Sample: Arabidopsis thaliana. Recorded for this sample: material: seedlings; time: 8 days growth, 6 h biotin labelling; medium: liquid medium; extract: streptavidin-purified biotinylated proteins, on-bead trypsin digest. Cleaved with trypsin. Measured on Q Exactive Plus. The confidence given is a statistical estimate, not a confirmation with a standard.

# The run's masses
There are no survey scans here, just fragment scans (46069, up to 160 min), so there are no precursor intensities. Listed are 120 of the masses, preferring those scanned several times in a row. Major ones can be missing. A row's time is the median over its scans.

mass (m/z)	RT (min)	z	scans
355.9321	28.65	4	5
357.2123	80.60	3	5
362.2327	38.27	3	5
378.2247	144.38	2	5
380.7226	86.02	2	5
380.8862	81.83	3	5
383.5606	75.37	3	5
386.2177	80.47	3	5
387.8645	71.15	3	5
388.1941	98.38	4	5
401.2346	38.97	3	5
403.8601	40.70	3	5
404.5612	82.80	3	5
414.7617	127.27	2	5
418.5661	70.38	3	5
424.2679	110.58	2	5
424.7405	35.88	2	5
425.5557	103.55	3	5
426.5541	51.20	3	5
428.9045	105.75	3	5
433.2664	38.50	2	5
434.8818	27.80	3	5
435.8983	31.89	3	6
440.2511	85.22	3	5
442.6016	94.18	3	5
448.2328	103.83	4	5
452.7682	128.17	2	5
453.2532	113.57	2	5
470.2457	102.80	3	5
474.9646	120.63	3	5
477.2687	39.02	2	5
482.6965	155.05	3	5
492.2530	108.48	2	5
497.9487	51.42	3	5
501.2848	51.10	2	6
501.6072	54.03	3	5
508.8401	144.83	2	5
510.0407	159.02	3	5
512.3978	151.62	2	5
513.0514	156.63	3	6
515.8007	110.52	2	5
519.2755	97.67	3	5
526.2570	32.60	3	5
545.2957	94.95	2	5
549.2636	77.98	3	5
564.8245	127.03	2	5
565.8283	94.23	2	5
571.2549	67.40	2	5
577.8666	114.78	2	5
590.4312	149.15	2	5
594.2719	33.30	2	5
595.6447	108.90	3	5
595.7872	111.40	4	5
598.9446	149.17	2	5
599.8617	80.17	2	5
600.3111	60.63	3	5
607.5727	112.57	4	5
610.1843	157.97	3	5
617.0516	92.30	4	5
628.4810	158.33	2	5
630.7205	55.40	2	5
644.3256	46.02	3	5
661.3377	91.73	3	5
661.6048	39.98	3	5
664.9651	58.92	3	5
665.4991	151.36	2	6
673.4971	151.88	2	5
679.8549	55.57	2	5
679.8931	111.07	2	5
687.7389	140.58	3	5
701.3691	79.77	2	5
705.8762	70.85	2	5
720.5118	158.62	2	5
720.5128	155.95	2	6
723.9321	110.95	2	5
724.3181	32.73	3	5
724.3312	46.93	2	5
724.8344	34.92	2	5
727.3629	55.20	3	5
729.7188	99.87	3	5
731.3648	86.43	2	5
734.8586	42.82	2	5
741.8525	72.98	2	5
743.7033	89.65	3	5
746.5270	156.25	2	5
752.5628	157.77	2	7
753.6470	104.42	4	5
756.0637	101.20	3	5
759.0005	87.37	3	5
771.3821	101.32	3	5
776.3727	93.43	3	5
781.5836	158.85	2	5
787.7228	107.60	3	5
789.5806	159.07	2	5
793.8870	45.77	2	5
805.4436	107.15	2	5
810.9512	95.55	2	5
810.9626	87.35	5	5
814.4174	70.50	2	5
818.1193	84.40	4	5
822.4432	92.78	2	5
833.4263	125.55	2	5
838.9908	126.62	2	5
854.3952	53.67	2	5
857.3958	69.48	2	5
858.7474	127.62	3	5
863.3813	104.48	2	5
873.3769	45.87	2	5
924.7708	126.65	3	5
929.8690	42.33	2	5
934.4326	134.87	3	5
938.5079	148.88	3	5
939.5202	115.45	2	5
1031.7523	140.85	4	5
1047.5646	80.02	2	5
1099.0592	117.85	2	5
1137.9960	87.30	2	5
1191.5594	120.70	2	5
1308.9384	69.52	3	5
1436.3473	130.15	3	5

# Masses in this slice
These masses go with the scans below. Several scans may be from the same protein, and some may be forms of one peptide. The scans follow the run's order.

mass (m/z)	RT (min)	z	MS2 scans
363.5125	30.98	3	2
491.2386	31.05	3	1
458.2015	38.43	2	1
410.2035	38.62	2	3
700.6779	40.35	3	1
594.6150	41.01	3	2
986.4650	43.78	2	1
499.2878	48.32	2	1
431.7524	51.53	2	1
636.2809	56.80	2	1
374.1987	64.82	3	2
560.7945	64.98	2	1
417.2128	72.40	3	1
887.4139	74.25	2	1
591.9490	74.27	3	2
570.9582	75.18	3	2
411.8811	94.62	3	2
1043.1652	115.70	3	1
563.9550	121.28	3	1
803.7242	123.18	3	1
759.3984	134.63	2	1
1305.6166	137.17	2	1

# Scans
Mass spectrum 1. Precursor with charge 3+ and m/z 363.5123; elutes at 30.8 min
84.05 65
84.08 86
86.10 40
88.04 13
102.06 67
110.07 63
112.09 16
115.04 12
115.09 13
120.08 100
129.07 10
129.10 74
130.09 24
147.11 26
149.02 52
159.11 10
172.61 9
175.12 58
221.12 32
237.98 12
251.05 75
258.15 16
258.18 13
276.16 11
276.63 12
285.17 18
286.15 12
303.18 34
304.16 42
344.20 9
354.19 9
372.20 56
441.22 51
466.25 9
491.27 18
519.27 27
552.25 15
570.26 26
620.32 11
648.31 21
Fragment matches:
m/z 175.12: y(1)
m/z 304.16: y(2)
m/z 441.22: y(3)
m/z 221.12: y(3)(2+)
m/z 570.26: y(4)
m/z 285.17: b(2)
m/z 372.20: b(3)
m/z 519.27: b(4)
m/z 648.31: b(5)
m/z 286.15: y(2)-H2O
m/z 552.25: y(4)-H2O
m/z 276.63: y(4)-H2O(2+)
m/z 354.19: b(3)-H2O
m/z 344.20: a(3)
m/z 491.27: a(4)
m/z 84.05: Imm-E-H2O
m/z 102.06: Imm-E
m/z 110.07: Imm-H
m/z 112.09: Imm-R-NH3
m/z 120.08: Imm-F
Proposed peptide: RQSFEHER
Probability: 99%
Alternative assignments: none found

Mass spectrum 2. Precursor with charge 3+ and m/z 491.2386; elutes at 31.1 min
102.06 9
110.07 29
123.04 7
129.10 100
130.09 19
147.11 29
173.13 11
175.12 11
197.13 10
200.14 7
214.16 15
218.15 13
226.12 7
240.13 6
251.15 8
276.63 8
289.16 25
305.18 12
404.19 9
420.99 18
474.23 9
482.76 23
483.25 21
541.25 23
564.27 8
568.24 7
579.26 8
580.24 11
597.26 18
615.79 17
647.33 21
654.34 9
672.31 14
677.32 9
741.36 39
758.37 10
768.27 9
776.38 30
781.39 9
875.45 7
Fragment matches:
m/z 147.11: y(1)
m/z 218.15: y(2)
m/z 305.18: y(3)
m/z 647.33: y(6)
m/z 776.38: y(7)
m/z 875.45: y(8)
m/z 564.27: y(10)(2+)
m/z 672.31: y(12)(2+)
m/z 597.26: b(5)
m/z 129.10: y(1)-H2O
m/z 130.09: y(1)-NH3
m/z 200.14: y(2)-H2O
m/z 758.37: y(7)-H2O
m/z 579.26: b(5)-H2O
m/z 580.24: b(5)-NH3
m/z 102.06: Imm-E
m/z 110.07: Imm-H
Proposed peptide: KSEDHVEN(deam)NLSAK
Probability: 60%
Alternative assignments: KSEDHVENN(deam)LSAK - 35%
The fragments leave the site open.

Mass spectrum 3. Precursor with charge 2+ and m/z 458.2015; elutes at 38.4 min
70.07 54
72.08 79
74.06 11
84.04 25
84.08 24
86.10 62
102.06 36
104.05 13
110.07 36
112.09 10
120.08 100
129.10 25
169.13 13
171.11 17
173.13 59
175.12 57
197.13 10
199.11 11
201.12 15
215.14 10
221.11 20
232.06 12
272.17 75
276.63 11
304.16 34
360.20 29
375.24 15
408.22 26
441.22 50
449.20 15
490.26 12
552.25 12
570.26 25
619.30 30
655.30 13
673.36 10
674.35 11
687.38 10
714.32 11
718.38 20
Against scan 1, the neutral mass is about 173.13 Da lighter. The peaks in common include scan 1's y(1), y(2), y(3) and y(4).
Fragment matches:
m/z 175.12: y(1)
m/z 304.16: y(2)
m/z 441.22: y(3)
m/z 570.26: y(4)
m/z 552.25: y(4)-H2O
m/z 276.63: y(4)-H2O(2+)
m/z 84.04: a(1)
m/z 449.20: prec-H2O(2+)
m/z 102.06: Imm-E
m/z 110.07: Imm-H
m/z 112.09: Imm-R-NH3
m/z 120.08: Imm-F
Proposed peptide: (pyro)-QSFEHER
Probability: 99%
Alternative assignments: none found

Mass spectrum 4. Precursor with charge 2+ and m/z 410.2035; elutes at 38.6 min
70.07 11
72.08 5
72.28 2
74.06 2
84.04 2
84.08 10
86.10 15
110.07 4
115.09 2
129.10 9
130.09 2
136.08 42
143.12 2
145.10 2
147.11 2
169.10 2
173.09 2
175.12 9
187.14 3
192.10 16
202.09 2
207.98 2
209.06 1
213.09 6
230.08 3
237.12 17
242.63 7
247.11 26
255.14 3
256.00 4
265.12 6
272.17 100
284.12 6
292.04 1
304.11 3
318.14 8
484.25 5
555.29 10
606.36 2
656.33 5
Fragment matches:
m/z 175.12: y(1)
m/z 272.17: y(2)
m/z 484.25: y(4)
m/z 242.63: y(4)(2+)
m/z 555.29: y(5)
m/z 656.33: y(6)
m/z 265.12: b(2)
m/z 255.14: y(2)-NH3
m/z 247.11: b(2)-H2O
m/z 318.14: b(3)-H2O
m/z 237.12: a(2)
m/z 145.10: TA-CO internal
m/z 169.10: AP internal
m/z 173.09: TA internal
m/z 213.09: PD internal
m/z 284.12: APD internal
m/z 70.07: Imm-P
m/z 74.06: Imm-T
m/z 136.08: Imm-Y
Proposed peptide: YTAPDPR
Probability: 99%
Alternative assignments: none found

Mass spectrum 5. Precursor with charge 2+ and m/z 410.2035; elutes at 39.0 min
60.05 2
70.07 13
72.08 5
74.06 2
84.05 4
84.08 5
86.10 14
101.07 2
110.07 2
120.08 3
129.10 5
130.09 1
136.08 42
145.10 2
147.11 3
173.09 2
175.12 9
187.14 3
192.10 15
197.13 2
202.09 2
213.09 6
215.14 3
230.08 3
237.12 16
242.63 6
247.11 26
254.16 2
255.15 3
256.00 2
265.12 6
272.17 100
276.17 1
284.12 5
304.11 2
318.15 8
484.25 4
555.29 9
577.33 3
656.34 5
Same precursor as scan 4 and at about the same time. The peaks in common include scan 4's b(2), y(1), y(2), y(4), y(4)(2+), y(5) and y(6).
Fragment matches:
m/z 175.12: y(1)
m/z 272.17: y(2)
m/z 484.25: y(4)
m/z 242.63: y(4)(2+)
m/z 555.29: y(5)
m/z 656.34: y(6)
m/z 265.12: b(2)
m/z 254.16: y(2)-H2O
m/z 255.15: y(2)-NH3
m/z 247.11: b(2)-H2O
m/z 318.15: b(3)-H2O
m/z 237.12: a(2)
m/z 145.10: TA-CO internal
m/z 173.09: TA internal
m/z 213.09: PD internal
m/z 284.12: APD internal
m/z 70.07: Imm-P
m/z 74.06: Imm-T
m/z 136.08: Imm-Y
Proposed peptide: YTAPDPR
Probability: 99%
Alternative assignments: none found

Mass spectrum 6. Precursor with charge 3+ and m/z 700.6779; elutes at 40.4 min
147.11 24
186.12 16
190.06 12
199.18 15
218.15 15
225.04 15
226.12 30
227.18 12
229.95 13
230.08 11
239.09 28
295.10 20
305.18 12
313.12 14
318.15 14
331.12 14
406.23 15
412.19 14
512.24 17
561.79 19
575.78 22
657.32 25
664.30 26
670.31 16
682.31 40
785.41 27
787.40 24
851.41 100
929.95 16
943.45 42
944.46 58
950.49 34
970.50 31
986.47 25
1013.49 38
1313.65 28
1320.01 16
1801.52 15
Fragment matches:
m/z 147.11: y(1)
m/z 218.15: y(2)
m/z 305.18: y(3)
m/z 406.23: y(4)
m/z 851.41: y(8)
m/z 950.49: y(9)
m/z 1313.65: y(12)
m/z 657.32: y(12)(2+)
m/z 986.47: y(18)(2+)
m/z 787.40: b(7)
m/z 1013.49: b(9)
m/z 575.78: b(10)(2+)
m/z 226.12: b(2)-NH3
Proposed peptide: KNVETNTPEHVSQTETSAK
Probability: 99%
Alternative assignments: none found

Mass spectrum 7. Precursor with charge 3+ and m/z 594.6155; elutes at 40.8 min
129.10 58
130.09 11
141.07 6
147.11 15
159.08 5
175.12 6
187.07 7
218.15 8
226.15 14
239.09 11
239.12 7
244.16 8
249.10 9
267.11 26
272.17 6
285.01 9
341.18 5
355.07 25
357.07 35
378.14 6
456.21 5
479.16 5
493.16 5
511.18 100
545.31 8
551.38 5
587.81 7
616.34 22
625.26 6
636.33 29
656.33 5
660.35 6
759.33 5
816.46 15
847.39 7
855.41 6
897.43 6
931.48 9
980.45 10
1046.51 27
Fragment matches:
m/z 147.11: y(1)
m/z 218.15: y(2)
m/z 545.31: y(5)
m/z 616.34: y(6)
m/z 816.46: y(8)
m/z 931.48: y(9)
m/z 1046.51: y(10)
m/z 587.81: y(11)(2+)
m/z 636.33: y(12)(2+)
m/z 267.11: b(2)
m/z 511.18: b(4)
m/z 129.10: y(1)-H2O
m/z 130.09: y(1)-NH3
m/z 249.10: b(2)-H2O
m/z 378.14: b(3)-H2O
m/z 239.12: a(2)
m/z 226.15: PK internal
m/z 341.18: DPK internal
m/z 456.21: DPKD internal
m/z 656.33: PKDDSI internal
Proposed peptide: HEEDPKDDSIAQQAAK
Probability: 99%
Alternative assignments: none found

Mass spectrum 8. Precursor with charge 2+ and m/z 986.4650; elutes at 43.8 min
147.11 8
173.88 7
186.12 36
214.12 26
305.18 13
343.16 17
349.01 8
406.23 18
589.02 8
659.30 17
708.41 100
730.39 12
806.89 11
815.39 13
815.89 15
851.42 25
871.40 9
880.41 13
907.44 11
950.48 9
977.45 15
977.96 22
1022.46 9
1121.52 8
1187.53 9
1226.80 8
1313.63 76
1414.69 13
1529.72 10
Compared with scan 6, this peptide measures about 128.10 Da lighter. Shared peaks include that scan's y(1), y(3), y(4), y(8), y(9) and y(12). Moved by the same mass: scan 6's b(7) to 659.30 (b(6) here).
Fragment matches:
m/z 147.11: y(1)
m/z 305.18: y(3)
m/z 406.23: y(4)
m/z 851.42: y(8)
m/z 950.48: y(9)
m/z 1313.63: y(12)
m/z 1414.69: y(13)
m/z 815.39: y(15)(2+)
m/z 214.12: b(2)
m/z 343.16: b(3)
m/z 659.30: b(6)
m/z 1022.46: b(9)
m/z 1121.52: b(10)
m/z 806.89: y(15)-NH3(2+)
m/z 871.40: y(16)-NH3(2+)
m/z 186.12: a(2)
m/z 977.45: prec-H2O(2+)
m/z 977.96: prec-NH3(2+)
m/z 815.89: y(15)(2+)+i
Proposed peptide: NVETNTPEHVSQTETSAK
Probability: 99%
Alternative assignments: none found

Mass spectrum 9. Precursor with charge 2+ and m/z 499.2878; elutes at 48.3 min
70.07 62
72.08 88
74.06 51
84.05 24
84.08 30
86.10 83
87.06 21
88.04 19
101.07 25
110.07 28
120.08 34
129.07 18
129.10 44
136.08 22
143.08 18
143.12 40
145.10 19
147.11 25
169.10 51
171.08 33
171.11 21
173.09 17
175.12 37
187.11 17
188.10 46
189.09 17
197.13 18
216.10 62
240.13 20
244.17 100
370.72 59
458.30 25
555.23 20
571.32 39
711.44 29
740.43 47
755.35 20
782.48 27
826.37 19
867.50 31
Fragment matches:
m/z 147.11: y(1)
m/z 244.17: y(2)
m/z 711.44: y(7)
m/z 782.48: y(8)
m/z 216.10: b(2)
m/z 129.10: y(1)-H2O
m/z 87.06: a(1)
m/z 188.10: a(2)
m/z 70.07: Imm-P
m/z 72.08: Imm-V
m/z 74.06: Imm-T
m/z 84.08: Imm-K-NH3
m/z 86.10: Imm-L/I
Proposed peptide: NTATGPLVPK
Probability: 80%
Alternative assignments: VSAPGQPTIK - 15%
The fragments do not clearly separate these candidates.

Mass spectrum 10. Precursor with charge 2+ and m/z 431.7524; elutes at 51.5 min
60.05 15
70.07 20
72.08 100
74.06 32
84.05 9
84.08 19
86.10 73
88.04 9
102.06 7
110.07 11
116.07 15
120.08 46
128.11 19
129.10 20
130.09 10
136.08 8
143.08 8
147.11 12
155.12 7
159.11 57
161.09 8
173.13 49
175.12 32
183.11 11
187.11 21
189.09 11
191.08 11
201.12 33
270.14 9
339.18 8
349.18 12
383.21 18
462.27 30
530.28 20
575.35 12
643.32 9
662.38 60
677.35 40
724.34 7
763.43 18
Fragment matches:
m/z 175.12: y(1)
m/z 349.18: y(3)
m/z 462.27: y(4)
m/z 575.35: y(5)
m/z 662.38: y(6)
m/z 763.43: y(7)
m/z 201.12: b(2)
m/z 183.11: b(2)-H2O
m/z 270.14: b(3)-H2O
m/z 173.13: a(2)
m/z 161.09: TS-CO internal
m/z 189.09: TS internal
m/z 60.05: Imm-S
m/z 72.08: Imm-V
m/z 74.06: Imm-T
m/z 86.10: Imm-L/I
Proposed peptide: VTSILSSR
Probability: 99%
Alternative assignments: none found

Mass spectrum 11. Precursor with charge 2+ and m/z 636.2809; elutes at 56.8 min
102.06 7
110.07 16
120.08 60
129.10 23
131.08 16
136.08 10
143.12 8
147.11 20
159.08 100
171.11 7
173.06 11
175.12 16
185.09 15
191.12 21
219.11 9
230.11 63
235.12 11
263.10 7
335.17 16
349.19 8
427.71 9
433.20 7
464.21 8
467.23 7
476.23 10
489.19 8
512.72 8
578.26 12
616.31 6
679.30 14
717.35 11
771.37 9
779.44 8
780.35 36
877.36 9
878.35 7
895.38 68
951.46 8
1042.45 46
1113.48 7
Fragment matches:
m/z 147.11: y(1)
m/z 335.17: y(3)
m/z 464.21: y(4)
m/z 578.26: y(5)
m/z 679.30: y(6)
m/z 780.35: y(7)
m/z 895.38: y(8)
m/z 1042.45: y(9)
m/z 1113.48: y(10)
m/z 159.08: b(2)
m/z 230.11: b(3)
m/z 129.10: y(1)-H2O
m/z 877.36: y(8)-H2O
m/z 878.35: y(8)-NH3
m/z 512.72: y(9)-H2O(2+)
m/z 131.08: a(2)
m/z 191.12: AF-CO internal
m/z 219.11: AF internal
m/z 263.10: FD internal
m/z 102.06: Imm-E
m/z 120.08: Imm-F
Proposed peptide: TGAFDTTNEGMK
Probability: 99%
Alternative assignments: none found

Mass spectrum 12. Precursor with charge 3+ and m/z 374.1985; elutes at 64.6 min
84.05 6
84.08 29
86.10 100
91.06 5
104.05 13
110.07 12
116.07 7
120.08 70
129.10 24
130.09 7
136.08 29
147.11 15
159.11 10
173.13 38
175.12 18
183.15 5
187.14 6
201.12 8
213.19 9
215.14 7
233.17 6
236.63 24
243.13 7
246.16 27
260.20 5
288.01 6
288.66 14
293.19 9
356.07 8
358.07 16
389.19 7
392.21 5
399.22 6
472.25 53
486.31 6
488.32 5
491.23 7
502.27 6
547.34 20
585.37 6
Fragment matches:
m/z 175.12: y(1)
m/z 246.16: y(2)
m/z 472.25: y(4)
m/z 236.63: y(4)(2+)
m/z 389.19: b(3)
m/z 502.27: b(4)
m/z 215.14: EI-CO internal
m/z 243.13: EI internal
m/z 84.05: Imm-E-H2O
m/z 84.08: Imm-K-NH3
m/z 86.10: Imm-L/I
m/z 104.05: Imm-M
m/z 120.08: Imm-F
Proposed peptide: MKEIFPEAR
Probability: 98%
Alternative assignments: none found

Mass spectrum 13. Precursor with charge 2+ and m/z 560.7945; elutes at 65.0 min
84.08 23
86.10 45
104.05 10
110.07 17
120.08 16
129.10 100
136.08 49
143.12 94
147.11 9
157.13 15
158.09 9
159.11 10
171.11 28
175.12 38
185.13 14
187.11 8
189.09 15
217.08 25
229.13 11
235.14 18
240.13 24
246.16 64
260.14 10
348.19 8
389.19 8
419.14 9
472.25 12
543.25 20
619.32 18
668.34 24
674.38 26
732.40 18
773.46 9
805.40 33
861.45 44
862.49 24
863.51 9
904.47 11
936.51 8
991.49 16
The same neutral mass as scan 12, at another charge and at about the same time. Shared peaks include scan 12's b(3), y(1), y(2) and y(4).
Fragment matches:
m/z 175.12: y(1)
m/z 246.16: y(2)
m/z 472.25: y(4)
m/z 619.32: y(5)
m/z 732.40: y(6)
m/z 861.45: y(7)
m/z 260.14: b(2)
m/z 389.19: b(3)
m/z 158.09: y(1)-NH3
m/z 229.13: y(2)-NH3
m/z 84.08: Imm-K-NH3
m/z 86.10: Imm-L/I
m/z 104.05: Imm-M
m/z 120.08: Imm-F
Proposed peptide: MKEIFPEAR
Probability: 98%
Alternative assignments: none found

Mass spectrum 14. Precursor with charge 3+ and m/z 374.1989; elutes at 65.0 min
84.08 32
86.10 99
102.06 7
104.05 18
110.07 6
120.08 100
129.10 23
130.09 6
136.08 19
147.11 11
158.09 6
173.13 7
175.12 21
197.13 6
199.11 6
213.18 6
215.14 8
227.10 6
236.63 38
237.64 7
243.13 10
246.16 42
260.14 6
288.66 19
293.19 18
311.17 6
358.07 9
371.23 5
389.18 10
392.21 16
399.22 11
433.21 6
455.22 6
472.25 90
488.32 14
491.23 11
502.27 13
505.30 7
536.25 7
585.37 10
The same neutral mass as scan 13, in a different charge state and at about the same time. Recurring here: that scan's b(2), b(3), y(1), y(2) and y(4).
Fragment matches:
m/z 175.12: y(1)
m/z 246.16: y(2)
m/z 472.25: y(4)
m/z 236.63: y(4)(2+)
m/z 260.14: b(2)
m/z 389.18: b(3)
m/z 502.27: b(4)
m/z 158.09: y(1)-NH3
m/z 455.22: y(4)-NH3
m/z 199.11: PE-CO internal
m/z 215.14: EI-CO internal
m/z 227.10: PE internal
m/z 243.13: EI internal
m/z 371.23: KEI internal
m/z 84.08: Imm-K-NH3
m/z 86.10: Imm-L/I
m/z 102.06: Imm-E
m/z 104.05: Imm-M
m/z 120.08: Imm-F
Proposed peptide: MKEIFPEAR
Probability: 99%
Alternative assignments: none found

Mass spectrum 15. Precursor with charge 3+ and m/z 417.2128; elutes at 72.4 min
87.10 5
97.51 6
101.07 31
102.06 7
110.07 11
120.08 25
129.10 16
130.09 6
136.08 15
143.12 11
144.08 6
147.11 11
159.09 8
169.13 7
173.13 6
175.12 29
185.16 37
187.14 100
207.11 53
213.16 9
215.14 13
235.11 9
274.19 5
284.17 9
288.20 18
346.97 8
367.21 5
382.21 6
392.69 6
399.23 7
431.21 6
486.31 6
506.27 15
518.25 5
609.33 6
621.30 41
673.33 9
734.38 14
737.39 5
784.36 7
Fragment matches:
m/z 147.11: y(1)
m/z 284.17: y(2)
m/z 431.21: y(3)
m/z 673.33: y(5)
m/z 518.25: y(8)(2+)
m/z 215.14: b(2)
m/z 129.10: y(1)-H2O
m/z 130.09: y(1)-NH3
m/z 367.21: y(3)-CH4SO
m/z 609.33: y(5)-CH4SO
m/z 784.36: y(6)-NH3
m/z 392.69: y(6)-NH3(2+)
m/z 187.14: a(2)
m/z 101.07: Imm-Q
m/z 102.06: Imm-E
m/z 110.07: Imm-H
m/z 120.08: Imm-F
Proposed peptide: TISFQELM(ox)HK
Probability: 99%
Alternative assignments: none found

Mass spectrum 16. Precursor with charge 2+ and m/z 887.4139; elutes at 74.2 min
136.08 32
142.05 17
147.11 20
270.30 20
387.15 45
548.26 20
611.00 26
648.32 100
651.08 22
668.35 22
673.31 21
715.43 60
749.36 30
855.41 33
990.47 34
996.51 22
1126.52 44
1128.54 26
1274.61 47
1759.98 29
Fragment matches:
m/z 147.11: y(1)
m/z 648.32: y(6)
m/z 990.47: y(9)
m/z 1274.61: y(11)
m/z 387.15: b(3)
m/z 1126.52: b(9)
m/z 749.36: y(13)-H2O(2+)
Proposed peptide: EEQIFHVQDPETSSK
Probability: 90%
Alternative assignments: none found

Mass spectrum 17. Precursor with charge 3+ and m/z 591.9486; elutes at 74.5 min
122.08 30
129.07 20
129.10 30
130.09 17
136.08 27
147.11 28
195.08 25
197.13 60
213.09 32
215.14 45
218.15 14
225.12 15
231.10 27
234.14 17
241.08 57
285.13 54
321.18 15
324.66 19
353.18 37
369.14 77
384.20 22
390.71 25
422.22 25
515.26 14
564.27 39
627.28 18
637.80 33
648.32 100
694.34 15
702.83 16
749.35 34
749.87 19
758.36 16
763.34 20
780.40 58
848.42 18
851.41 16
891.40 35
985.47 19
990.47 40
The same neutral mass as scan 16, at another charge and at about the same time. Shared peaks include scan 16's y(1), y(6) and y(9).
Fragment matches:
m/z 147.11: y(1)
m/z 234.14: y(2)
m/z 321.18: y(3)
m/z 422.22: y(4)
m/z 648.32: y(6)
m/z 324.66: y(6)(2+)
m/z 763.34: y(7)
m/z 891.40: y(8)
m/z 990.47: y(9)
m/z 564.27: y(10)(2+)
m/z 637.80: y(11)(2+)
m/z 694.34: y(12)(2+)
m/z 129.10: y(1)-H2O
m/z 130.09: y(1)-NH3
m/z 749.87: y(13)-NH3(2+)
m/z 241.08: b(2)-H2O
m/z 369.14: b(3)-H2O
m/z 231.10: a(2)
m/z 213.09: DP internal
m/z 285.13: FH internal
m/z 384.20: FHV internal
Proposed peptide: EEQIFHVQDPETSSK
Probability: 99%
Alternative assignments: none found

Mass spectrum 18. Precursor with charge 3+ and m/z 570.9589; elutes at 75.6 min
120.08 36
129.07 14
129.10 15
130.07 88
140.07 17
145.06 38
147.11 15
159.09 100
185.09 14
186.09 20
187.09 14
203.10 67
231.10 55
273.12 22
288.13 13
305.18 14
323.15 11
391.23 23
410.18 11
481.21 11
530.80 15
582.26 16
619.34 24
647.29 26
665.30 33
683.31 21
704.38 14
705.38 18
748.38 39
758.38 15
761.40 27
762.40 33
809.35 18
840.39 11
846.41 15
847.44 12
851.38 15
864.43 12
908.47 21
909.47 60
Fragment matches:
m/z 147.11: y(1)
m/z 305.18: y(3)
m/z 619.34: y(6)
m/z 748.38: y(7)
m/z 864.43: b(8)
m/z 129.10: y(1)-H2O
m/z 846.41: b(8)-H2O
Proposed peptide: VNDHPISTVESNLSAK
Probability: 90%
Alternative assignments: none found

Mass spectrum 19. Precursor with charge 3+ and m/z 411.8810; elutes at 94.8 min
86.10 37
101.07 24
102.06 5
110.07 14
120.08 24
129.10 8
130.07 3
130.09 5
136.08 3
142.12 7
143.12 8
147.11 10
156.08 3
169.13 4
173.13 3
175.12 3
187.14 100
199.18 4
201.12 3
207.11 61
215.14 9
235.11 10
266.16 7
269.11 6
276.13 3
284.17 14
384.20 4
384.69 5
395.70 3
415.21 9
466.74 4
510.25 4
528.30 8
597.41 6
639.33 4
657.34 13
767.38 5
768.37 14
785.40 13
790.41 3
Compared with scan 15, this peptide measures about 16.00 Da lighter. Shared peaks include that scan's b(2), y(1) and y(2). Shifted by that mass, divided by the ion's charge: that scan's y(3) to 415.21, y(5) to 657.34, y(8)(2+) to 510.25.
Fragment matches:
m/z 147.11: y(1)
m/z 284.17: y(2)
m/z 415.21: y(3)
m/z 528.30: y(4)
m/z 657.34: y(5)
m/z 785.40: y(6)
m/z 466.74: y(7)(2+)
m/z 510.25: y(8)(2+)
m/z 215.14: b(2)
m/z 129.10: y(1)-H2O
m/z 130.09: y(1)-NH3
m/z 266.16: y(2)-H2O
m/z 639.33: y(5)-H2O
m/z 767.38: y(6)-H2O
m/z 768.37: y(6)-NH3
m/z 384.20: y(6)-H2O(2+)
m/z 384.69: y(6)-NH3(2+)
m/z 187.14: a(2)
m/z 173.13: IS-CO internal
m/z 201.12: IS internal
m/z 207.11: SF-CO internal
m/z 235.11: SF internal
m/z 269.11: MH internal
m/z 276.13: FQ internal
m/z 86.10: Imm-L/I
m/z 101.07: Imm-Q
m/z 102.06: Imm-E
m/z 110.07: Imm-H
m/z 120.08: Imm-F
Proposed peptide: TISFQELMHK
Probability: 99%
Alternative assignments: none found

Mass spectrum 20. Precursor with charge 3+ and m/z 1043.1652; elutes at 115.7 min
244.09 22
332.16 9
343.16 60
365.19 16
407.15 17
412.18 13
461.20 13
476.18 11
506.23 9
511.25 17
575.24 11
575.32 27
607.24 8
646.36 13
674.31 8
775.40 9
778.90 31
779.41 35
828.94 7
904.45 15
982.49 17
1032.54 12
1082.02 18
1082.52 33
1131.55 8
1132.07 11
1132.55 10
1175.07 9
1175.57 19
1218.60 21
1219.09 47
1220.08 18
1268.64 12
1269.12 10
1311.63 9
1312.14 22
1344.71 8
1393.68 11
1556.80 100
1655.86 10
Fragment matches:
m/z 365.19: y(3)
m/z 575.32: y(5)
m/z 646.36: y(6)
m/z 775.40: y(7)
m/z 904.45: y(8)
m/z 1032.54: y(9)
m/z 1344.71: y(12)
m/z 1556.80: y(14)
m/z 778.90: y(14)(2+)
m/z 1655.86: y(15)
m/z 1082.02: y(20)(2+)
m/z 1131.55: y(21)(2+)
m/z 1175.07: y(22)(2+)
m/z 1218.60: y(23)(2+)
m/z 1311.63: y(25)(2+)
m/z 343.16: b(3)
m/z 506.23: b(4)
m/z 575.24: b(5)-H2O
m/z 674.31: b(6)-H2O
m/z 244.09: NE internal
m/z 407.15: NEY internal
m/z 412.18: PDQA internal
m/z 779.41: y(14)(2+)+i
m/z 1082.52: y(20)(2+)+i
m/z 1175.57: y(22)(2+)+i
m/z 1219.09: y(23)(2+)+i
m/z 1312.14: y(25)(2+)+i
Proposed peptide: VNEYSVSSVSSDSMVPDQALKEEAPISMK
Probability: 99%
Alternative assignments: none found

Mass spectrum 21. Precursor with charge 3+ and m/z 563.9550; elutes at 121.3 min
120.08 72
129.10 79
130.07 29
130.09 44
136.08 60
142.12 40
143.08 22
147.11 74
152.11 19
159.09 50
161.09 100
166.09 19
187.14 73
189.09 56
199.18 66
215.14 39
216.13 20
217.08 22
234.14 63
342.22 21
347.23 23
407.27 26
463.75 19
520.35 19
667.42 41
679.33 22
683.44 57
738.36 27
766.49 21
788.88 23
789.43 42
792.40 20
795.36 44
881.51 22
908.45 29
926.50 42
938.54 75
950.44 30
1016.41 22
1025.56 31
Fragment matches:
m/z 147.11: y(1)
m/z 234.14: y(2)
m/z 347.23: y(3)
m/z 789.43: y(7)
m/z 926.50: y(8)
m/z 463.75: y(8)(2+)
m/z 738.36: y(12)(2+)
m/z 788.88: y(13)(2+)
m/z 215.14: b(2)
m/z 129.10: y(1)-H2O
m/z 130.09: y(1)-NH3
m/z 216.13: y(2)-H2O
m/z 187.14: a(2)
m/z 120.08: Imm-F
m/z 159.09: Imm-W
Proposed peptide: LTSEFWHEAEILSK
Probability: 99%
Alternative assignments: none found
Another precursor seems to contribute: TSGDVFLFIK, 2+, precursor 563.81. Ions: b(2) 189.09, y(3) 407.27, y(4) 520.35, y(5) 667.42, y(6) 766.49, y(7) 881.51, y(8) 938.54, y(9) 1025.56

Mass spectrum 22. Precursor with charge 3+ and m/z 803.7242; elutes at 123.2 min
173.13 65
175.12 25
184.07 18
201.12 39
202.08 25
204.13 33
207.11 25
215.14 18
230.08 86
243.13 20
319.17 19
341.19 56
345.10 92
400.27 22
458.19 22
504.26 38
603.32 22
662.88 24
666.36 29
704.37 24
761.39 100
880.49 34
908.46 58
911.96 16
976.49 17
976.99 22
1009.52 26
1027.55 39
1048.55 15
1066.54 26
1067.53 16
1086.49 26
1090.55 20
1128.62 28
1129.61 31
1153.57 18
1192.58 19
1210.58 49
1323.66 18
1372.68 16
Fragment matches:
m/z 204.13: y(2)
m/z 341.19: y(3)
m/z 504.26: y(4)
m/z 603.32: y(5)
m/z 704.37: y(6)
m/z 761.39: y(7)
m/z 908.46: y(8)
m/z 1009.52: y(9)
m/z 1153.57: y(11)
m/z 1210.58: y(12)
m/z 1323.66: y(13)
m/z 976.49: y(18)(2+)
m/z 1090.55: y(20)(2+)
m/z 230.08: b(2)
m/z 345.10: b(3)
m/z 458.19: b(4)
m/z 1086.49: b(9)
m/z 1192.58: y(12)-H2O
m/z 202.08: a(2)
m/z 173.13: TV-CO internal
m/z 201.12: TV internal
m/z 215.14: LE-CO internal
m/z 243.13: LE internal
m/z 976.99: y(18)(2+)+i
Proposed peptide: NDDLEELKELGSGTFGTVYHGK
Probability: 99%
Alternative assignments: none found

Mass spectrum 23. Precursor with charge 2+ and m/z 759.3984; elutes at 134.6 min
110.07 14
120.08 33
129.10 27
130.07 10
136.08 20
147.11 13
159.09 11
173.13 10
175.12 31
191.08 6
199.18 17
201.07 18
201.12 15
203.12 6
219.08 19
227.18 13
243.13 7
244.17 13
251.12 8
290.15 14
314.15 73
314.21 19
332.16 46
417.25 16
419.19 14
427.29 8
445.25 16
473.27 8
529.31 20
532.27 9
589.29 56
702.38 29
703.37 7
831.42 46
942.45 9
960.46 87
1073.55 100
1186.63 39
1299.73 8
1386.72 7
Fragment matches:
m/z 175.12: y(1)
m/z 290.15: y(2)
m/z 419.19: y(3)
m/z 532.27: y(4)
m/z 589.29: y(5)
m/z 702.38: y(6)
m/z 831.42: y(7)
m/z 960.46: y(8)
m/z 1073.55: y(9)
m/z 1186.63: y(10)
m/z 219.08: b(2)
m/z 332.16: b(3)
m/z 445.25: b(4)
m/z 942.45: y(8)-H2O
m/z 201.07: b(2)-H2O
m/z 314.15: b(3)-H2O
m/z 191.08: a(2)
m/z 417.25: a(4)
m/z 173.13: SL-CO internal
m/z 199.18: LL-CO internal
m/z 201.12: SL internal
m/z 227.18: LL internal
m/z 243.13: LE internal
m/z 314.21: SLL internal
m/z 427.29: SLLL internal
Proposed peptide: MSLLLEELGIEDR
Probability: 99%
Alternative assignments: none found

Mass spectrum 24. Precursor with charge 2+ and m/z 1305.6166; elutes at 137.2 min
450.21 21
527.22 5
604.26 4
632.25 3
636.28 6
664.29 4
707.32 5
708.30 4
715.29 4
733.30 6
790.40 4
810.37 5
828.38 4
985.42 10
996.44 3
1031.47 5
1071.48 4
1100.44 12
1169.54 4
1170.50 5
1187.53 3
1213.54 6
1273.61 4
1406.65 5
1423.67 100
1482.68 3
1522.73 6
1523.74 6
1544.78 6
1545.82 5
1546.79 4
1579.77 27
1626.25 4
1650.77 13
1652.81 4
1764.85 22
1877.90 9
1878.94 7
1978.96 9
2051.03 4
Fragment matches:
m/z 450.21: y(4)
m/z 636.28: y(6)
m/z 707.32: y(7)
m/z 985.42: y(9)
m/z 1100.44: y(10)
m/z 1213.54: y(11)
m/z 1423.67: y(13)
m/z 1522.73: y(14)
m/z 1579.77: y(15)
m/z 790.40: y(15)(2+)
m/z 1650.77: y(16)
m/z 1764.85: y(17)
m/z 1877.90: y(18)
m/z 1978.96: y(19)
m/z 632.25: b(7)
m/z 733.30: b(8)
m/z 1031.47: b(11)
m/z 1187.53: b(13)
m/z 1406.65: y(13)-NH3
m/z 715.29: b(8)-H2O
m/z 828.38: b(9)-H2O
m/z 1071.48: b(12)-NH3
m/z 1169.54: b(13)-H2O
m/z 604.26: a(7)
m/z 1523.74: y(14)+i
Proposed peptide: GAESTDATLNAGVPLIDFMAADSGMR
Probability: 99%
Alternative assignments: none found

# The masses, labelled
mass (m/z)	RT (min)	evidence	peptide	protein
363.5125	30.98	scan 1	RQSFEHER	RAF24
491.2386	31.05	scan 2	KSEDHVEN(deam)NLSAK (site uncertain)	RAF24
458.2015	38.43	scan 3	(pyro)-QSFEHER	RAF24
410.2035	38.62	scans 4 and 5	YTAPDPR	RAF24
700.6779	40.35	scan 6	KNVETNTPEHVSQTETSAK	RAF24
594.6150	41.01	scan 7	HEEDPKDDSIAQQAAK	BIG
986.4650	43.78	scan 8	NVETNTPEHVSQTETSAK	RAF24
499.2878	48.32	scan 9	NTATGPLVPK (uncertain)	BIG, if the peptide is right
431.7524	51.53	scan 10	VTSILSSR	BIG
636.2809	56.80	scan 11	TGAFDTTNEGMK	RAF24
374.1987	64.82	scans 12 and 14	MKEIFPEAR	RAF24
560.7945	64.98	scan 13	MKEIFPEAR	RAF24
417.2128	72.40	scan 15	TISFQELM(ox)HK	RAF24
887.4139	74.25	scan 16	EEQIFHVQDPETSSK	RAF24
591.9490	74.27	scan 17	EEQIFHVQDPETSSK	RAF24
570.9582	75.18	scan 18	VNDHPISTVESNLSAK	RAF24
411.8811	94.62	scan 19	TISFQELMHK	RAF24
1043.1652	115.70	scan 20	VNEYSVSSVSSDSMVPDQALKEEAPISMK	RAF24
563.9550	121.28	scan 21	LTSEFWHEAEILSK	RAF24
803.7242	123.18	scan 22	NDDLEELKELGSGTFGTVYHGK	RAF24
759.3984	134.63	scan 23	MSLLLEELGIEDR	BIG
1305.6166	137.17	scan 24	GAESTDATLNAGVPLIDFMAADSGMR	RAF24

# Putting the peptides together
- Scans 1, 2, 3, 4, 5, 6, 8, 11, 12, 13, 14, 15, 16, 17, 18, 19, 20, 21, 22 and 24: 15 peptides of RAF-like serine/threonine-protein kinase 24 (RAF24, O64768). These scans cover residues 12-18, 123-130, 211-229, 451-465, 478-493, 554-566, 579-607, 632-643, 766-784, 939-964, 971-992 and 1018-1031 of its 1257 residues.
- Scans 7, 10 and 23: 3 peptides of Auxin transport protein BIG (BIG, Q9SRU2). These scans cover residues 1704-1716, 2431-2438 and 4488-4503 of its 5098 residues. Scan 9 may belong here too.